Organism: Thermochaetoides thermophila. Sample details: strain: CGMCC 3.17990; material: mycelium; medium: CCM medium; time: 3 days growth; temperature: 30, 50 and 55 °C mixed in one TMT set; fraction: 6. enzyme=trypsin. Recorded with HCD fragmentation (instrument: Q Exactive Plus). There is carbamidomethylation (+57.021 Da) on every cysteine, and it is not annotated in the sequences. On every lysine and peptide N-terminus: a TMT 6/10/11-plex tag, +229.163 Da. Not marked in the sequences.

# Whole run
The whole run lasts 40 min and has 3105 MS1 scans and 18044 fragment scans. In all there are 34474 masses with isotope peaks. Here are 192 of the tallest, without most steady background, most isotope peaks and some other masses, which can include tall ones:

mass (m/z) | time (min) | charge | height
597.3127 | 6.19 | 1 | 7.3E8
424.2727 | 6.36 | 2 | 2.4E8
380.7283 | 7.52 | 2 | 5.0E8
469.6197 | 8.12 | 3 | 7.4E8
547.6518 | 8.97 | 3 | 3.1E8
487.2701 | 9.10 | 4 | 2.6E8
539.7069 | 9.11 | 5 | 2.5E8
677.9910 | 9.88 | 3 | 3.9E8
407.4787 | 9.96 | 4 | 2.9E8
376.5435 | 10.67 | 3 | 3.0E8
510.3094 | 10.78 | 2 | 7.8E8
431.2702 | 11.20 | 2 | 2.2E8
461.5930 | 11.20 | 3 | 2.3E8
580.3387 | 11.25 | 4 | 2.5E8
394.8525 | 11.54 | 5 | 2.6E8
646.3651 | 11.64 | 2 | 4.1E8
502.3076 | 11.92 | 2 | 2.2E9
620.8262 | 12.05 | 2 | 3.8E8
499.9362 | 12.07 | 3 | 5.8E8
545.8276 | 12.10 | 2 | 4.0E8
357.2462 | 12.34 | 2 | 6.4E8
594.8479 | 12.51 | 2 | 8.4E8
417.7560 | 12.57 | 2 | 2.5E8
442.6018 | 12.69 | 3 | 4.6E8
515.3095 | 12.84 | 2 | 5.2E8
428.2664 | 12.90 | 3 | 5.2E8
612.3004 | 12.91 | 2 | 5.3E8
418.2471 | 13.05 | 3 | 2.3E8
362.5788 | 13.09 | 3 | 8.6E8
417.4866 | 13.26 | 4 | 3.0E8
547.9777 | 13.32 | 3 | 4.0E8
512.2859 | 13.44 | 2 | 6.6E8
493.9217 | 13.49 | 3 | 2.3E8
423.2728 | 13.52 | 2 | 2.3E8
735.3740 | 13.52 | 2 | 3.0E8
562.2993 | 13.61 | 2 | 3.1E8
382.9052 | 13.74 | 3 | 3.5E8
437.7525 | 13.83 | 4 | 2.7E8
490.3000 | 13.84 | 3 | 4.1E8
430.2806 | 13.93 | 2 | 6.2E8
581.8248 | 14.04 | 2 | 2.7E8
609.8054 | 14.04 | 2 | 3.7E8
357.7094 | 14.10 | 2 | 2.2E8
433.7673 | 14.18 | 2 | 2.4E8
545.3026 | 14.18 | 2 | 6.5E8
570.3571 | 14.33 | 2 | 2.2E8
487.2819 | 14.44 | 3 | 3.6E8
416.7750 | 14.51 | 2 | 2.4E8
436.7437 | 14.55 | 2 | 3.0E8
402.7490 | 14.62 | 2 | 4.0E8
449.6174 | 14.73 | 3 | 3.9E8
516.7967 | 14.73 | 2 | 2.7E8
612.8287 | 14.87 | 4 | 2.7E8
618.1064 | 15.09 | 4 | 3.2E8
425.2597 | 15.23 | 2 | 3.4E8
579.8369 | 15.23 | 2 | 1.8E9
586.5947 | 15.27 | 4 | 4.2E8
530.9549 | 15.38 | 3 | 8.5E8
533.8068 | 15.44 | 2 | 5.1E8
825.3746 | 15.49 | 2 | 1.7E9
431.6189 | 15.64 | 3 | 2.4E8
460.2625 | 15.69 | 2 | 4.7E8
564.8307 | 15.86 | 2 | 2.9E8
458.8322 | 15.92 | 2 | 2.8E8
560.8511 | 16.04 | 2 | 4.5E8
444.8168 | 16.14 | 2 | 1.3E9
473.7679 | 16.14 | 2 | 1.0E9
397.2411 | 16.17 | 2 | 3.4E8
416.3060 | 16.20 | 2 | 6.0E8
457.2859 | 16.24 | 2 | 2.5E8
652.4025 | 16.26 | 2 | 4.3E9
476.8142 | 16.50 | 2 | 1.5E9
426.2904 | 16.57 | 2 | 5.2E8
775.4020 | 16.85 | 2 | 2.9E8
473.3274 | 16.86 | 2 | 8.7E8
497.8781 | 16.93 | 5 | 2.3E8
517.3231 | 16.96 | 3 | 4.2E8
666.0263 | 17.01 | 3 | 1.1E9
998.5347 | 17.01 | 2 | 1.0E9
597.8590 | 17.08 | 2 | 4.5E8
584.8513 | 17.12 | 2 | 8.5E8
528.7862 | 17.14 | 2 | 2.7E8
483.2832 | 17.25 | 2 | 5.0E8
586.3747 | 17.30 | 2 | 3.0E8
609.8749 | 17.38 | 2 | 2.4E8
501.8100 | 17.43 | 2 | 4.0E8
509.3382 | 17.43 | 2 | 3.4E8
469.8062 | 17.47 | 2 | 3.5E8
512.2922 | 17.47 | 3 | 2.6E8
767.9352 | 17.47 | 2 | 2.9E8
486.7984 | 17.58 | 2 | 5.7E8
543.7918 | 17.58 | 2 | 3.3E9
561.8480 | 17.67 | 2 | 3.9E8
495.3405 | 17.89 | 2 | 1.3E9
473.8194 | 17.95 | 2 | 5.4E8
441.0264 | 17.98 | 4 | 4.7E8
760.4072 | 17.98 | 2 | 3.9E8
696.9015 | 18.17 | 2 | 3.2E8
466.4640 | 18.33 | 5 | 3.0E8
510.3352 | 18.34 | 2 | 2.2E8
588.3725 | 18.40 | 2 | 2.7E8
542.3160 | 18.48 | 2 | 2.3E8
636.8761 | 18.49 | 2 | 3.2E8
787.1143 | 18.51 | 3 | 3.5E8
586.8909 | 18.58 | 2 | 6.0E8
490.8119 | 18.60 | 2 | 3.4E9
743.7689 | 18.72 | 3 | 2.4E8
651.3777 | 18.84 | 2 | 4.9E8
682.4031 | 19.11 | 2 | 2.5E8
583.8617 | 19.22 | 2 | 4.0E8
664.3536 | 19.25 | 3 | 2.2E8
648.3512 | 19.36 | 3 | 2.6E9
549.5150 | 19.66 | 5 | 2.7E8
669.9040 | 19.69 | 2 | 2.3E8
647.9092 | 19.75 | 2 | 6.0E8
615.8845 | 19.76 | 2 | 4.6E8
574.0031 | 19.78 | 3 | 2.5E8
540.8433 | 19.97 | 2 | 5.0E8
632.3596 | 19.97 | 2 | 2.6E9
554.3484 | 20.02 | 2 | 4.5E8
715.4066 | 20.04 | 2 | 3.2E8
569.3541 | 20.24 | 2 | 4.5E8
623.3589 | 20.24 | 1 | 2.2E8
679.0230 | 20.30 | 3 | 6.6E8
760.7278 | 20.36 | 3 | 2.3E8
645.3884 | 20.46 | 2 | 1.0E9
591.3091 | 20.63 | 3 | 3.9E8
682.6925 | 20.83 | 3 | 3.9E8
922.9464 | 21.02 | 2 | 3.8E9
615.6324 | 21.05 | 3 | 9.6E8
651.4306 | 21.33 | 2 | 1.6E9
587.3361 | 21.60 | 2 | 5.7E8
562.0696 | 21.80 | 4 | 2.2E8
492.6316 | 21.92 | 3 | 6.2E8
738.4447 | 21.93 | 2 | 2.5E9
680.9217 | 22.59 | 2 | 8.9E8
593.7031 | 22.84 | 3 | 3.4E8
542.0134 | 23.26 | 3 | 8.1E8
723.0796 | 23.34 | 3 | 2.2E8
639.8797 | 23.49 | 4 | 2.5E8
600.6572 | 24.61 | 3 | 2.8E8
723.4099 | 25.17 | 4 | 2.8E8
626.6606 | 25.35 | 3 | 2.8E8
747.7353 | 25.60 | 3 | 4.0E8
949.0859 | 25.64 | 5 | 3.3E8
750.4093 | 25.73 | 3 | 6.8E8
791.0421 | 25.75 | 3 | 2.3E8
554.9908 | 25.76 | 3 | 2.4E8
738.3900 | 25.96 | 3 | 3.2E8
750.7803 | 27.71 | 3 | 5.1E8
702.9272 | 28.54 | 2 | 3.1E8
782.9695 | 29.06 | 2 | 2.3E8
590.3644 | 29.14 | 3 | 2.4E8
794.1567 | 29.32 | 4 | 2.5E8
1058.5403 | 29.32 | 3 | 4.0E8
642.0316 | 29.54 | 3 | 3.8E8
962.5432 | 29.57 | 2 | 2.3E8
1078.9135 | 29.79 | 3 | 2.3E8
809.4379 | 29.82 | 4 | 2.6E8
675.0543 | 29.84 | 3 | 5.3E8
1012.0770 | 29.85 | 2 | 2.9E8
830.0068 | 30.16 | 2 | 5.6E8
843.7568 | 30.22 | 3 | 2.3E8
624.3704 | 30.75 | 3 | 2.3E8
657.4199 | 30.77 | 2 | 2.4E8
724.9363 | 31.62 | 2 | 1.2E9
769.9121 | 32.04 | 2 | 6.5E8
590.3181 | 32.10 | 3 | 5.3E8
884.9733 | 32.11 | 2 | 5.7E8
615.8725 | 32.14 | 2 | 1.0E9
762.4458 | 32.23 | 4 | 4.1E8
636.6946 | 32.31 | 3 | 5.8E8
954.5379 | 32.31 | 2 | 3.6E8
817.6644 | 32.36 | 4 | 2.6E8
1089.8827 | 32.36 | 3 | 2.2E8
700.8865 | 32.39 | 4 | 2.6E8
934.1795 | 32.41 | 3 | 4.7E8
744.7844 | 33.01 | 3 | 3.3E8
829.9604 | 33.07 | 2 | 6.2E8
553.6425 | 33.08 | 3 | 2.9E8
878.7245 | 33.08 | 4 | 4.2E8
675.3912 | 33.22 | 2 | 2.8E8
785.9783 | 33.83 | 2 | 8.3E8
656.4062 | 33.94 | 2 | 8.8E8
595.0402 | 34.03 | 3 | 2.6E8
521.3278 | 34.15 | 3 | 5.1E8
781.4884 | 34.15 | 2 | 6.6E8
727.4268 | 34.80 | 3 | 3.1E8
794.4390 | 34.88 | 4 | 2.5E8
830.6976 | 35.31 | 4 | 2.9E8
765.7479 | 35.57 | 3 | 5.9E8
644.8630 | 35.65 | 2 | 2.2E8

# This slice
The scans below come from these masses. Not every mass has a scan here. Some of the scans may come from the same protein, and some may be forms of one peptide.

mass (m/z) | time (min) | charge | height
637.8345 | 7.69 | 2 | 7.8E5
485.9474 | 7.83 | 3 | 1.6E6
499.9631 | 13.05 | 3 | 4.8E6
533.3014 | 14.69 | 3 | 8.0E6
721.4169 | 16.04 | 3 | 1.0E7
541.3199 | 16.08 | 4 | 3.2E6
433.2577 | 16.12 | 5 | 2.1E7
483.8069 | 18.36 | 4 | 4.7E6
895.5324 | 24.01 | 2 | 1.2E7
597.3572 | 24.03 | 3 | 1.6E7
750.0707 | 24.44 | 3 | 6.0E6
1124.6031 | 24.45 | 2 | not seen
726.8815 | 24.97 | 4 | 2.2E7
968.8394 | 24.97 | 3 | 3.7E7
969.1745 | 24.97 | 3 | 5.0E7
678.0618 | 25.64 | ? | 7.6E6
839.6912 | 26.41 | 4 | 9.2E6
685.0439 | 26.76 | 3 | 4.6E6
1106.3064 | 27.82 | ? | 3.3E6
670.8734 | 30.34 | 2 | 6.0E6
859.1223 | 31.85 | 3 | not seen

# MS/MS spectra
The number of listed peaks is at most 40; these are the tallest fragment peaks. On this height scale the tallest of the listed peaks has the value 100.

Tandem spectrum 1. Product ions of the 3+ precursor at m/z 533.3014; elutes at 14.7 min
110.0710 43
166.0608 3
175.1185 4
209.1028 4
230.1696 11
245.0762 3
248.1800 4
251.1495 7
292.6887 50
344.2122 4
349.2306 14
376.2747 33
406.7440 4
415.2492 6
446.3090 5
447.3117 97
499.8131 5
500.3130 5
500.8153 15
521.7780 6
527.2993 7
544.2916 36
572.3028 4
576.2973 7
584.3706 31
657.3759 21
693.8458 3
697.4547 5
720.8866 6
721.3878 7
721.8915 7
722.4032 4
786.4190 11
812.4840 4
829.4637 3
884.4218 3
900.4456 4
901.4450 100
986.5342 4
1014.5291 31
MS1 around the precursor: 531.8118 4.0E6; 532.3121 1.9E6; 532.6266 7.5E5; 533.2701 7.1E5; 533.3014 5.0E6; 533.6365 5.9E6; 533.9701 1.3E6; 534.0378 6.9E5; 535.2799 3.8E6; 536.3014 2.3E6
Top candidate: NAEIEDLHAK
Probability: 0.99
Identified fragments:
mz,ion
110.0710,Imm-H
209.1028,int(HA)
230.1696,whole tag
245.0762,int(ED)
251.1495,int(LH)
292.6887,y3^2+
344.2122,b1
349.2306,y4^2+
376.2747,y1
406.7440,y5^2+
415.2492,b2
447.3117,y2
527.2993,prec-H2O^3+
544.2916,b3
576.2973,b8^2+
584.3706,y3
657.3759,b4
697.4547,y4
786.4190,b5
812.4840,y5
884.4218,b6-NH3
901.4450,b6
986.5342,a7
1014.5291,b7

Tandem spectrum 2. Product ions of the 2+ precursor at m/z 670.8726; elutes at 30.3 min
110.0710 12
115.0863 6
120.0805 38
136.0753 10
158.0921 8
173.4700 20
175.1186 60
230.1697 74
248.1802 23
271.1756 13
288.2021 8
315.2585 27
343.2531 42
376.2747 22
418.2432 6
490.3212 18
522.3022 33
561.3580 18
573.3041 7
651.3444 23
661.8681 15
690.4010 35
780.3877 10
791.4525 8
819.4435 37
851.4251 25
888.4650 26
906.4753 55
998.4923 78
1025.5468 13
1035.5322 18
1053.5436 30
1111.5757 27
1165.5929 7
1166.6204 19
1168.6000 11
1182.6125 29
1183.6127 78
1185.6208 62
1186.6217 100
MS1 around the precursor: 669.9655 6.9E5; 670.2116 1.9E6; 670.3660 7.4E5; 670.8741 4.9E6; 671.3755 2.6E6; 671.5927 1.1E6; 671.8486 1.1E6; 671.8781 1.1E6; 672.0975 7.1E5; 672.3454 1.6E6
Top candidate: LFAEESFLR
Probability: 0.99
Identified fragments:
mz,ion
120.0805,Imm-F
158.0921,y1-NH3
175.1186,y1
230.1697,whole tag
271.1756,y2-NH3
288.2021,y2
315.2585,a1
343.2531,b1
418.2432,y3-NH3
490.3212,b2
522.3022,y4
561.3580,b3
651.3444,y5
661.8681,prec-H2O^2+
690.4010,b4
780.3877,y6
791.4525,a5
819.4435,b5
851.4251,y7
888.4650,b6-H2O
906.4753,b6
998.4923,y8
1025.5468,a7
1035.5322,b7-H2O
1053.5436,b7
1166.6204,b8

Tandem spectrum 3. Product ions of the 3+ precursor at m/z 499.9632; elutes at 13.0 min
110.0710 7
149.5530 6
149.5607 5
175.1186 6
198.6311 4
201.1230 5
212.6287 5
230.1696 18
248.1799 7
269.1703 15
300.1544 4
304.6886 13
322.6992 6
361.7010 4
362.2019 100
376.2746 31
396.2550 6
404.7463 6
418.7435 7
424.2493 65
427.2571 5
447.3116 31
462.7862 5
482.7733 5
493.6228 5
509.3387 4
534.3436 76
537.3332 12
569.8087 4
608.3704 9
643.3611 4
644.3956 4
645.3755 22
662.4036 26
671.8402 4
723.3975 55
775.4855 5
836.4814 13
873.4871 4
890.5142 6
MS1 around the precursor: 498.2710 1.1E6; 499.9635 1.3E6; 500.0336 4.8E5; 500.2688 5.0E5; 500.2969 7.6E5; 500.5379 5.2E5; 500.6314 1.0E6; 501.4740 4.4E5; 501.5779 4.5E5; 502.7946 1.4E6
Top candidate: GHIADLQSAK
Probability: 0.99
Identified fragments:
mz,ion
110.0710,Imm-H
212.6287,b2^2+
230.1696,whole tag
269.1703,b3^2+
300.1544,int(IAD)
304.6886,b4^2+
322.6992,y4-H2O^2+
362.2019,b5^2+
376.2746,y1
396.2550,a2
418.7435,b6^2+
424.2493,b2
447.3116,y2
482.7733,b7^2+
509.3387,a3
534.3436,y3
537.3332,b3
608.3704,b4
644.3956,y4-H2O
645.3755,y4-NH3
662.4036,y4
723.3975,b5
775.4855,y5
836.4814,b6
873.4871,y6-NH3
890.5142,y6

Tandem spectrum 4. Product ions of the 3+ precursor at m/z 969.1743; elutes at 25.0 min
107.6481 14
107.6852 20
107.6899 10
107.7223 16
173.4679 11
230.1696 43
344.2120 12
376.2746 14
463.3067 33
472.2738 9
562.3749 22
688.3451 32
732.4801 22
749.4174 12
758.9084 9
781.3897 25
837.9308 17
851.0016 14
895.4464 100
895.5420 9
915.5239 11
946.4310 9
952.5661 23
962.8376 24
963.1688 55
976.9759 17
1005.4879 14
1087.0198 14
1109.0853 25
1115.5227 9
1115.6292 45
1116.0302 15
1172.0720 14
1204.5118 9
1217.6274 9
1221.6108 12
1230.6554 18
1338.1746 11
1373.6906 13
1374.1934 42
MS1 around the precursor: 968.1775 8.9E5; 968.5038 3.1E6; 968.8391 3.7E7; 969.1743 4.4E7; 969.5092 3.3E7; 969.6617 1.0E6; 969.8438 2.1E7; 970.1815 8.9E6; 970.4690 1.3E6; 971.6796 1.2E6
Top candidate: NQTDEEEEKIDYGYGLVSK as its M+1 isotope
Probability: 0.99
Identified fragments:
mz,ion
230.1696,whole tag
344.2120,b1
376.2746,y1
463.3067,y2
472.2738,b2
562.3749,y3
688.3451,b4
732.4801,y5
781.3897,b9^2+
837.9308,b10^2+
851.0016,y11^2+
895.4464,b11^2+
895.5420,y6
915.5239,y12^2+
946.4310,b6
952.5661,y7
962.8376,prec-H2O^3+
963.1688,prec-NH3^3+
976.9759,b12^2+
1005.4879,b13^2+
1087.0198,b14^2+
1109.0853,y15^2+
1115.5227,b15^2+
1115.6292,y8
1116.0302,b15^2+ isotope
1172.0720,b16^2+
1204.5118,b8
1221.6108,b17^2+
1230.6554,y9

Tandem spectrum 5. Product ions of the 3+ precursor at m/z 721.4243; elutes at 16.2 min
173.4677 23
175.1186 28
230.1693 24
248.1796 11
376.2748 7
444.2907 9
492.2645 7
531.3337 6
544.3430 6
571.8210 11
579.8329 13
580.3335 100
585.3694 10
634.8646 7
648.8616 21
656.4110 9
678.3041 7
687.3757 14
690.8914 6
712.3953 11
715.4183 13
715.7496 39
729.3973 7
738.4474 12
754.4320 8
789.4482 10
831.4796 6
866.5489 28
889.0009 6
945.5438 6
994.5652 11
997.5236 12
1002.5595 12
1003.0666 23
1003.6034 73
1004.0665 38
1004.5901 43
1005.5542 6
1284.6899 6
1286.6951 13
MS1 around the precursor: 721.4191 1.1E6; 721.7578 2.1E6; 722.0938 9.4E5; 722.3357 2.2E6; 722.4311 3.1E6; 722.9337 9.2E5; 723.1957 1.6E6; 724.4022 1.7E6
Top candidate: RWDKDHPLAPTIVR
Probability: 0.99
Identified fragments:
mz,ion
175.1186,y1
230.1693,whole tag
571.8210,b5-NH3^2+
580.3335,b5^2+
585.3694,y5
648.8616,b6^2+
656.4110,y6
687.3757,b3
715.4183,prec-H2O^3+
715.7496,prec-NH3^3+
738.4474,y11^2+
789.4482,b9^2+
866.5489,y8
889.0009,y13^2+
994.5652,b13^2+
1003.6034,y9

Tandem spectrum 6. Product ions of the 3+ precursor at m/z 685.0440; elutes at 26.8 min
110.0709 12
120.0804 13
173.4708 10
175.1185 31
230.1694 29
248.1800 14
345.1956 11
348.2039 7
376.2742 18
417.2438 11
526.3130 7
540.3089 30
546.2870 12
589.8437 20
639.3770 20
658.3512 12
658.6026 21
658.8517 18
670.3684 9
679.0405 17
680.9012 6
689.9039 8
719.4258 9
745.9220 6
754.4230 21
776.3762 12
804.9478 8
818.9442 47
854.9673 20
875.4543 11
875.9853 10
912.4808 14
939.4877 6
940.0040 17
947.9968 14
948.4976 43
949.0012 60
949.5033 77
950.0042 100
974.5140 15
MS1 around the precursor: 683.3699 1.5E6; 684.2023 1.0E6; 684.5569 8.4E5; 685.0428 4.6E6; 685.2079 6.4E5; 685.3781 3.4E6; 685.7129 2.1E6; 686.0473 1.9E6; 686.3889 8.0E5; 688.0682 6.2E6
Top candidate: DTKFEVVTEELER
Probability: 0.99
Identified fragments:
mz,ion
120.0804,Imm-F
175.1185,y1
230.1694,whole tag
345.1956,b1
417.2438,y3
540.3089,b5^2+
546.2870,y4
589.8437,b6^2+
639.3770,b7^2+
679.0405,prec-H2O^3+
680.9012,b8-H2O^2+
689.9039,b8^2+
754.4230,b9^2+
776.3762,y6
818.9442,b10^2+
854.9673,y12^2+
940.0040,b12^2+
974.5140,y8

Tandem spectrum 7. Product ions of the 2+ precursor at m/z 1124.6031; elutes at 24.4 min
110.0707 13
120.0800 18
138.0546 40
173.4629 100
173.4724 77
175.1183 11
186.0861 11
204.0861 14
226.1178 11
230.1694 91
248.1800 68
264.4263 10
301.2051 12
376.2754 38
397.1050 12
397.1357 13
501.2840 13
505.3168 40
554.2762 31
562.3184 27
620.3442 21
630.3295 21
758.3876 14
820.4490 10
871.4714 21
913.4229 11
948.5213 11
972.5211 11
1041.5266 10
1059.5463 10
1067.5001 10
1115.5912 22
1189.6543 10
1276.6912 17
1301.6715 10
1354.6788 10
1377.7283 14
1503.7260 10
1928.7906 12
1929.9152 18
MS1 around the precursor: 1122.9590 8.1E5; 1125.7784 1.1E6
Top candidate: AAEEQITSLQQTVDEK
Probability: 0.99
Identified fragments:
mz,ion
230.1694,whole tag
301.2051,b1
376.2754,y1
501.2840,b3
505.3168,y2
620.3442,y3
630.3295,b4
758.3876,b5
820.4490,y5
871.4714,b6
948.5213,y6
972.5211,b7
1041.5266,b8-H2O
1059.5463,b8
1115.5912,prec-H2O^2+
1189.6543,y8
1276.6912,y9
1377.7283,y10

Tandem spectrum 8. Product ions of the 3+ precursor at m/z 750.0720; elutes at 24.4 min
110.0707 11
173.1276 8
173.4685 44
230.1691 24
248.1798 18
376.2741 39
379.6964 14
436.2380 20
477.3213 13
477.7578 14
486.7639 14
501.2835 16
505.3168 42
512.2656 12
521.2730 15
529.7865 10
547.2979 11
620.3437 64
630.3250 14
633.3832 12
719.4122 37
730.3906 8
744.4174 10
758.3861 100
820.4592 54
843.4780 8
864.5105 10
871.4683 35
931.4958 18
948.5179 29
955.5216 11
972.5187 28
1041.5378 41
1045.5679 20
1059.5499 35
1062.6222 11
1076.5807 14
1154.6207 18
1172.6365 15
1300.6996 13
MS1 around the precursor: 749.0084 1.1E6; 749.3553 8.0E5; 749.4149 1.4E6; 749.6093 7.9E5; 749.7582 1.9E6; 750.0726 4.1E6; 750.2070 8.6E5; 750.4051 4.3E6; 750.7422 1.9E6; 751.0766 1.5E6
Same neutral mass as scan 7, in a different charge state and at about the same time. Recurring here: that scan's b6, b7, b8, y1, y2, y3, y5 and y6.
Top candidate: AAEEQITSLQQTVDEK
Probability: 0.99
Identified fragments:
mz,ion
230.1691,whole tag
376.2741,y1
501.2835,b3
505.3168,y2
529.7865,y7-H2O^2+
620.3437,y3
630.3250,b4
719.4122,y4
730.3906,a5
758.3861,b5
820.4592,y5
843.4780,a6
871.4683,b6
931.4958,y6-NH3
948.5179,y6
972.5187,b7
1041.5378,b8-H2O
1059.5499,b8
1076.5807,y7
1154.6207,b9-H2O
1172.6365,b9
1300.6996,b10

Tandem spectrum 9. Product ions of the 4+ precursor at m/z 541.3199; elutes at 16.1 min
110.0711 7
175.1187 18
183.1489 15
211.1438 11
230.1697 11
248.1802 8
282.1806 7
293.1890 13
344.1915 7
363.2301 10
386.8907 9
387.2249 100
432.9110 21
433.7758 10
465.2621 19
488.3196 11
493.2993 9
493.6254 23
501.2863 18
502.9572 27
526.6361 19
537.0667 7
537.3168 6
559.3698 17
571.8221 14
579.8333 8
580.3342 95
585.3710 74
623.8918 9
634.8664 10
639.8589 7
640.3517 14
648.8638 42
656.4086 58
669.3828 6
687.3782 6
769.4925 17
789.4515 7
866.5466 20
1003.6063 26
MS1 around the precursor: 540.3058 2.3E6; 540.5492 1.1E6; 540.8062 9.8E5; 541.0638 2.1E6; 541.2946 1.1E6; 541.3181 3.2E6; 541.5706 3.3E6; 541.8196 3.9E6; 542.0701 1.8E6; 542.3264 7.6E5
The same neutral mass as scan 5, at another charge and at about the same time. The peaks in common include that scan's b5^2+, b6^2+, b9^2+, y1, y5, y6, y8 and y9.
Top candidate: RWDKDHPLAPTIVR
Probability: 0.99
Identified fragments:
mz,ion
110.0711,Imm-H
175.1187,y1
183.1489,int(PL-CO)
211.1438,int(PL)
230.1697,whole tag
282.1806,int(PLA)
293.1890,y5^2+
344.1915,b3^2+
387.2249,b5^3+
432.9110,b6^3+
433.7758,y8^2+
465.2621,b7^3+
488.3196,y4
493.2993,y9-H2O^2+
502.9572,b8^3+
526.6361,b9^3+
537.0667,prec-NH3^4+
537.3168,prec-NH3^4+ isotope
571.8221,b5-NH3^2+
580.3342,b5^2+
585.3710,y5
639.8589,b6-H2O^2+
640.3517,b6-NH3^2+
648.8638,b6^2+
656.4086,y6
687.3782,b3
769.4925,y7
789.4515,b9^2+
866.5466,y8
1003.6063,y9

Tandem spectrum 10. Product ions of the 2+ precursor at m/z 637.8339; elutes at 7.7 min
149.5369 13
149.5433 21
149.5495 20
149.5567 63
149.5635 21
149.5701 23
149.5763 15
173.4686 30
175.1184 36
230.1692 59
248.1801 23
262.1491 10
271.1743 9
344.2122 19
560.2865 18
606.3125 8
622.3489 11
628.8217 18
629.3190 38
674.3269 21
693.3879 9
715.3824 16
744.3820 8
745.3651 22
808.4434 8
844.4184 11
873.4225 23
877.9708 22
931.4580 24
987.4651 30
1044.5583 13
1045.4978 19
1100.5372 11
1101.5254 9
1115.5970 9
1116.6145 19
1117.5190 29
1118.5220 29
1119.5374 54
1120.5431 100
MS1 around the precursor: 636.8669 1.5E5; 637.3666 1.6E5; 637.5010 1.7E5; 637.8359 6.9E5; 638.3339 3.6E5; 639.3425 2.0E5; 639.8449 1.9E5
Top candidate: NSENAQNLR
Probability: 0.99
Identified fragments:
mz,ion
175.1184,y1
230.1692,whole tag
271.1743,y2-NH3
344.2122,b1
560.2865,b3
629.3190,prec-NH3^2+
674.3269,b4
715.3824,y6
745.3651,b5
844.4184,y7
873.4225,b6
931.4580,y8
987.4651,b7

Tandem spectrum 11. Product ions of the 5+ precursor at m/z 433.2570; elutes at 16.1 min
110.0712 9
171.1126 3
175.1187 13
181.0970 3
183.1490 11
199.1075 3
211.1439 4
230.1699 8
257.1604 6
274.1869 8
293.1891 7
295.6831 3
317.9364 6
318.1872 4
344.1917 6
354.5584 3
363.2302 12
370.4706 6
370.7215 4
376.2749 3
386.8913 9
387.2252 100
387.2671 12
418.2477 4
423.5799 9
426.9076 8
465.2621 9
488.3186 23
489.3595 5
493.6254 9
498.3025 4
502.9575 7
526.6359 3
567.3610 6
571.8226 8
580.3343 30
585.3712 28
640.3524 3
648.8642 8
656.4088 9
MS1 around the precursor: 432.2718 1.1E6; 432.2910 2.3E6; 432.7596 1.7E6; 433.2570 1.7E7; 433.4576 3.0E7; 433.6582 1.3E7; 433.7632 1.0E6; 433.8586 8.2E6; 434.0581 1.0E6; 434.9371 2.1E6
Same neutral mass as scan 9, at another charge and at about the same time. Recurring here: that scan's b7^3+, b8^3+, b9^3+, y1, y4, y5, y5^2+ and y6.
Top candidate: RWDKDHPLAPTIVR
Probability: 0.99
Identified fragments:
mz,ion
110.0712,Imm-H
171.1126,int(PT-CO)
175.1187,y1
181.0970,int(PT-H2O)
183.1490,int(PL-CO)
199.1075,int(PT)
211.1439,int(PL)
230.1699,whole tag
257.1604,y2-NH3
274.1869,y2
293.1891,y5^2+
344.1917,b3^2+
387.2252,b5^3+
387.2671,y3
465.2621,b7^3+
488.3186,y4
502.9575,b8^3+
526.6359,b9^3+
567.3610,y5-H2O
571.8226,b5-NH3^2+
580.3343,b5^2+
585.3712,y5
640.3524,b6-NH3^2+
648.8642,b6^2+
656.4088,y6

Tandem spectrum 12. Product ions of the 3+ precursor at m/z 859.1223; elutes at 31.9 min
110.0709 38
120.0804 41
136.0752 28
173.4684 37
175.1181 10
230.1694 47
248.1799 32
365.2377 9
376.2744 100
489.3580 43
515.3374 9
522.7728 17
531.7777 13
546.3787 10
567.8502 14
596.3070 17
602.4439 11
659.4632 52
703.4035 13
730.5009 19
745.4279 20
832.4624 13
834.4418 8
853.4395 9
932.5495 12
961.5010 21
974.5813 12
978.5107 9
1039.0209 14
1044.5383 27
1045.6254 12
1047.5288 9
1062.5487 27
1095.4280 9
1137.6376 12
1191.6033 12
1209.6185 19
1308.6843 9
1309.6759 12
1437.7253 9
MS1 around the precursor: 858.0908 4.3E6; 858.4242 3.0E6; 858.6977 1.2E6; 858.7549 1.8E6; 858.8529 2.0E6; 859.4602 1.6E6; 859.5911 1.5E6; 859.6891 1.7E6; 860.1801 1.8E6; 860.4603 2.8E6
Top candidate: TAITESETFVEYDEAGLIK as its M+1 isotope
Probability: 0.99
Identified fragments:
mz,ion
120.0804,Imm-F
136.0752,Imm-Y
230.1694,whole tag
376.2744,y1
489.3580,y2
515.3374,b3
602.4439,y3
659.4632,y4
730.5009,y5
745.4279,b5
832.4624,b6
961.5010,b7
1044.5383,b8-H2O
1062.5487,b8
1137.6376,y8
1191.6033,b9-H2O
1209.6185,b9
1308.6843,b10
1437.7253,b11

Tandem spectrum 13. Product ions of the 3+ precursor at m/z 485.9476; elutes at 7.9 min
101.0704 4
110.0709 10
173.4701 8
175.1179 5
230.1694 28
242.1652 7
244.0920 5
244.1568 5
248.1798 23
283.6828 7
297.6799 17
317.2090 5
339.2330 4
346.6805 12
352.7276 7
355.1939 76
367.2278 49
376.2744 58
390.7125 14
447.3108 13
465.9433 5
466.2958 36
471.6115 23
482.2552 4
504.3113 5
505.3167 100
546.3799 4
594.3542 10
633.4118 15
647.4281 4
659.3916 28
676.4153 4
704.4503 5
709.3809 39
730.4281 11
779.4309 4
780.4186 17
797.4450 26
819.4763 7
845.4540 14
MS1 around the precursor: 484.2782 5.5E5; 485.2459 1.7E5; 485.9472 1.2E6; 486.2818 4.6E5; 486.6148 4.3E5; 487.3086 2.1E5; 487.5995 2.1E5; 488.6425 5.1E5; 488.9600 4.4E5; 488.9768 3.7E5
Top candidate: DHAQQTVAK
Probability: 0.85
Identified fragments:
mz,ion
101.0704,Imm-Q
110.0709,Imm-H
230.1694,whole tag
376.2744,y1
447.3108,y2
482.2552,b2
546.3799,y3
647.4281,y4

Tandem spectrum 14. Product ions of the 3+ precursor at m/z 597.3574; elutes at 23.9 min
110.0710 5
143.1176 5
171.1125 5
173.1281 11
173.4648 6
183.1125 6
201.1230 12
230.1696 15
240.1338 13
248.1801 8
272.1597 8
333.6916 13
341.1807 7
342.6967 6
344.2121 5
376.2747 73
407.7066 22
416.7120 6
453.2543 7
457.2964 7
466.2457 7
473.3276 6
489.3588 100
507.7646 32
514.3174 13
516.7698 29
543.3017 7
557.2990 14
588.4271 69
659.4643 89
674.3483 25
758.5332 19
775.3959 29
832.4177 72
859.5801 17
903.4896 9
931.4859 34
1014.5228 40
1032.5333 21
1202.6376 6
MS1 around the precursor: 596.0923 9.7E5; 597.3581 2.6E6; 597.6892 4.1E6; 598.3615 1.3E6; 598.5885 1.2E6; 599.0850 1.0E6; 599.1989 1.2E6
Top candidate: NLGCTGVTVAVIK
Probability: 0.99
Identified fragments:
mz,ion
143.1176,int(LG-CO)
171.1125,int(LG)
173.1281,int(VT-CO)
183.1125,int(VT-H2O)
201.1230,int(VT)
230.1696,whole tag
272.1597,int(TVA)
344.2121,b1
376.2747,y1
457.2964,b2
489.3588,y2
514.3174,b3
588.4271,y3
659.4643,y4
674.3483,b4
758.5332,y5
775.3959,b5
832.4177,b6
859.5801,y6
903.4896,a7
931.4859,b7
1014.5228,b8-H2O
1032.5333,b8
1202.6376,b10

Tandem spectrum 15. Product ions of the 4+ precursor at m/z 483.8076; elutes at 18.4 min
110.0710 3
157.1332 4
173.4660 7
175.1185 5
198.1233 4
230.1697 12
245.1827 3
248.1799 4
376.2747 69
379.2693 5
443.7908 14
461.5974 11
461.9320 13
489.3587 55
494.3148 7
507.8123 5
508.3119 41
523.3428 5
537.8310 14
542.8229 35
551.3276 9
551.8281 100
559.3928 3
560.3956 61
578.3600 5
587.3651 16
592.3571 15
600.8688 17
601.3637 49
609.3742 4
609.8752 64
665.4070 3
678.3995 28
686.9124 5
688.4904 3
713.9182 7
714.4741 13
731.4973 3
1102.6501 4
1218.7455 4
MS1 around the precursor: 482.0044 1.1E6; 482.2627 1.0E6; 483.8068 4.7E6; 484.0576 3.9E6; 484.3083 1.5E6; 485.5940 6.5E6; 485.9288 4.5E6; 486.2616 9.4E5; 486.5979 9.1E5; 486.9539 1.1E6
Top candidate: not identified

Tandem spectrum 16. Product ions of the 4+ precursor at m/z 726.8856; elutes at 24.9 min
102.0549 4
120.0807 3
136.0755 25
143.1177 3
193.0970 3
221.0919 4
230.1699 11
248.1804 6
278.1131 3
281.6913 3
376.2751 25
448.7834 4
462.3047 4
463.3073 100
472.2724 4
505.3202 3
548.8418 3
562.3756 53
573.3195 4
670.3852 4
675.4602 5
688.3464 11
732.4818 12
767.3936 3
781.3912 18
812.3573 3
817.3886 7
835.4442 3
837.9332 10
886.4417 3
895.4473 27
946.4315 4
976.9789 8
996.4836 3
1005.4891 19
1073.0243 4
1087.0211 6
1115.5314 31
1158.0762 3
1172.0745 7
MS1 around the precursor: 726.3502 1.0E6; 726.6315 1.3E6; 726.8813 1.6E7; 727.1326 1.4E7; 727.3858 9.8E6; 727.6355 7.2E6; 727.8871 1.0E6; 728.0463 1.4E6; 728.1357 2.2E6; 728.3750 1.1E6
Top candidate: NQTDEEEEKIDYGYGLVSK
Probability: 0.90
Identified fragments:
mz,ion
102.0549,Imm-E
136.0755,Imm-Y
193.0970,int(YG-CO)
221.0919,int(YG)
230.1699,whole tag
278.1131,int(GYG)
281.6913,y3^2+
376.2751,y1
463.3073,y2
472.2724,b2
562.3756,y3
573.3195,b3
675.4602,y4
688.3464,b4
732.4818,y5
781.3912,b9^2+
817.3886,b5
837.9332,b10^2+
886.4417,b11-H2O^2+
895.4473,b11^2+
946.4315,b6
976.9789,b12^2+
996.4836,b13-H2O^2+
1005.4891,b13^2+
1087.0211,b14^2+
1115.5314,b15^2+
1172.0745,b16^2+

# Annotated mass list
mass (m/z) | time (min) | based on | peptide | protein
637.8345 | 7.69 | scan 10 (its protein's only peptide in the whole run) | NSENAQNLR | Ribosome biogenesis protein NSA2 homolog (G0S081) (rests on one peptide)
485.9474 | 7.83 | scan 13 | DHAQQTVAK | Uncharacterized protein (G0SCR1)
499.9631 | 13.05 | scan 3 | GHIADLQSAK | Uncharacterized protein (G0S4V1)
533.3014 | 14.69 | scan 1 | NAEIEDLHAK | Uncharacterized protein (G0S4V1)
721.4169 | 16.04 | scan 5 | RWDKDHPLAPTIVR | Uncharacterized protein (G0SCR1)
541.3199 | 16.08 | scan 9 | RWDKDHPLAPTIVR | Uncharacterized protein (G0SCR1)
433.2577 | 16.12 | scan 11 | RWDKDHPLAPTIVR | Uncharacterized protein (G0SCR1)
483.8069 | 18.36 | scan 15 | unknown | -
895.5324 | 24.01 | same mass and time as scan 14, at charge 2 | NLGCTGVTVAVIK | phosphoserine transaminase (G0S7H2)
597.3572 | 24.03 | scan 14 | NLGCTGVTVAVIK | phosphoserine transaminase (G0S7H2)
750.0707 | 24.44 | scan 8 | AAEEQITSLQQTVDEK | Uncharacterized protein (G0S4V1)
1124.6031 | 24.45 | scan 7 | AAEEQITSLQQTVDEK | Uncharacterized protein (G0S4V1)
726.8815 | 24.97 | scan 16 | NQTDEEEEKIDYGYGLVSK | Uncharacterized protein (G0SCR1)
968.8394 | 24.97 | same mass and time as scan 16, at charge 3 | NQTDEEEEKIDYGYGLVSK | Uncharacterized protein (G0SCR1)
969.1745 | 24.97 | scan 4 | NQTDEEEEKIDYGYGLVSK as its M+1 isotope | Uncharacterized protein (G0SCR1)
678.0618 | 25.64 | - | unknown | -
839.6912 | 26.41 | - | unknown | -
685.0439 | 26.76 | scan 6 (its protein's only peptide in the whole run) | DTKFEVVTEELER | Very long-chain fatty acid transport protein (G0SAT4) (rests on one peptide)
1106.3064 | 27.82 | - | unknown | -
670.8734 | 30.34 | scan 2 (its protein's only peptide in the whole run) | LFAEESFLR | Pre-mRNA-splicing factor SLU7 (G0S0Z5) (rests on one peptide)
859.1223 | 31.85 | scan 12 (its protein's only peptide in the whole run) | TAITESETFVEYDEAGLIK as its M+1 isotope | Pre-mRNA-splicing factor SLU7 (G0S0Z5) (rests on one peptide)

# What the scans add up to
- Scans 1, 3, 7 and 8: 3 peptides of Uncharacterized protein (CTHT_0031770, G0S4V1, Chaetomium thermophilum). These scans cover residues 189-198 and 312-337 of its 743 residues.
- Scans 2 and 12: 2 peptides of Pre-mRNA-splicing factor SLU7 (CTHT_0011780, G0S0Z5, Chaetomium thermophilum). These scans cover residues 234-242 and 316-334 of its 404 residues.
- Scans 4, 5, 9, 11, 13 and 16: 3 peptides of Uncharacterized protein (CTHT_0058120, G0SCR1, Chaetomium thermophilum). These scans cover residues 314-322 and 488-520 of its 594 residues.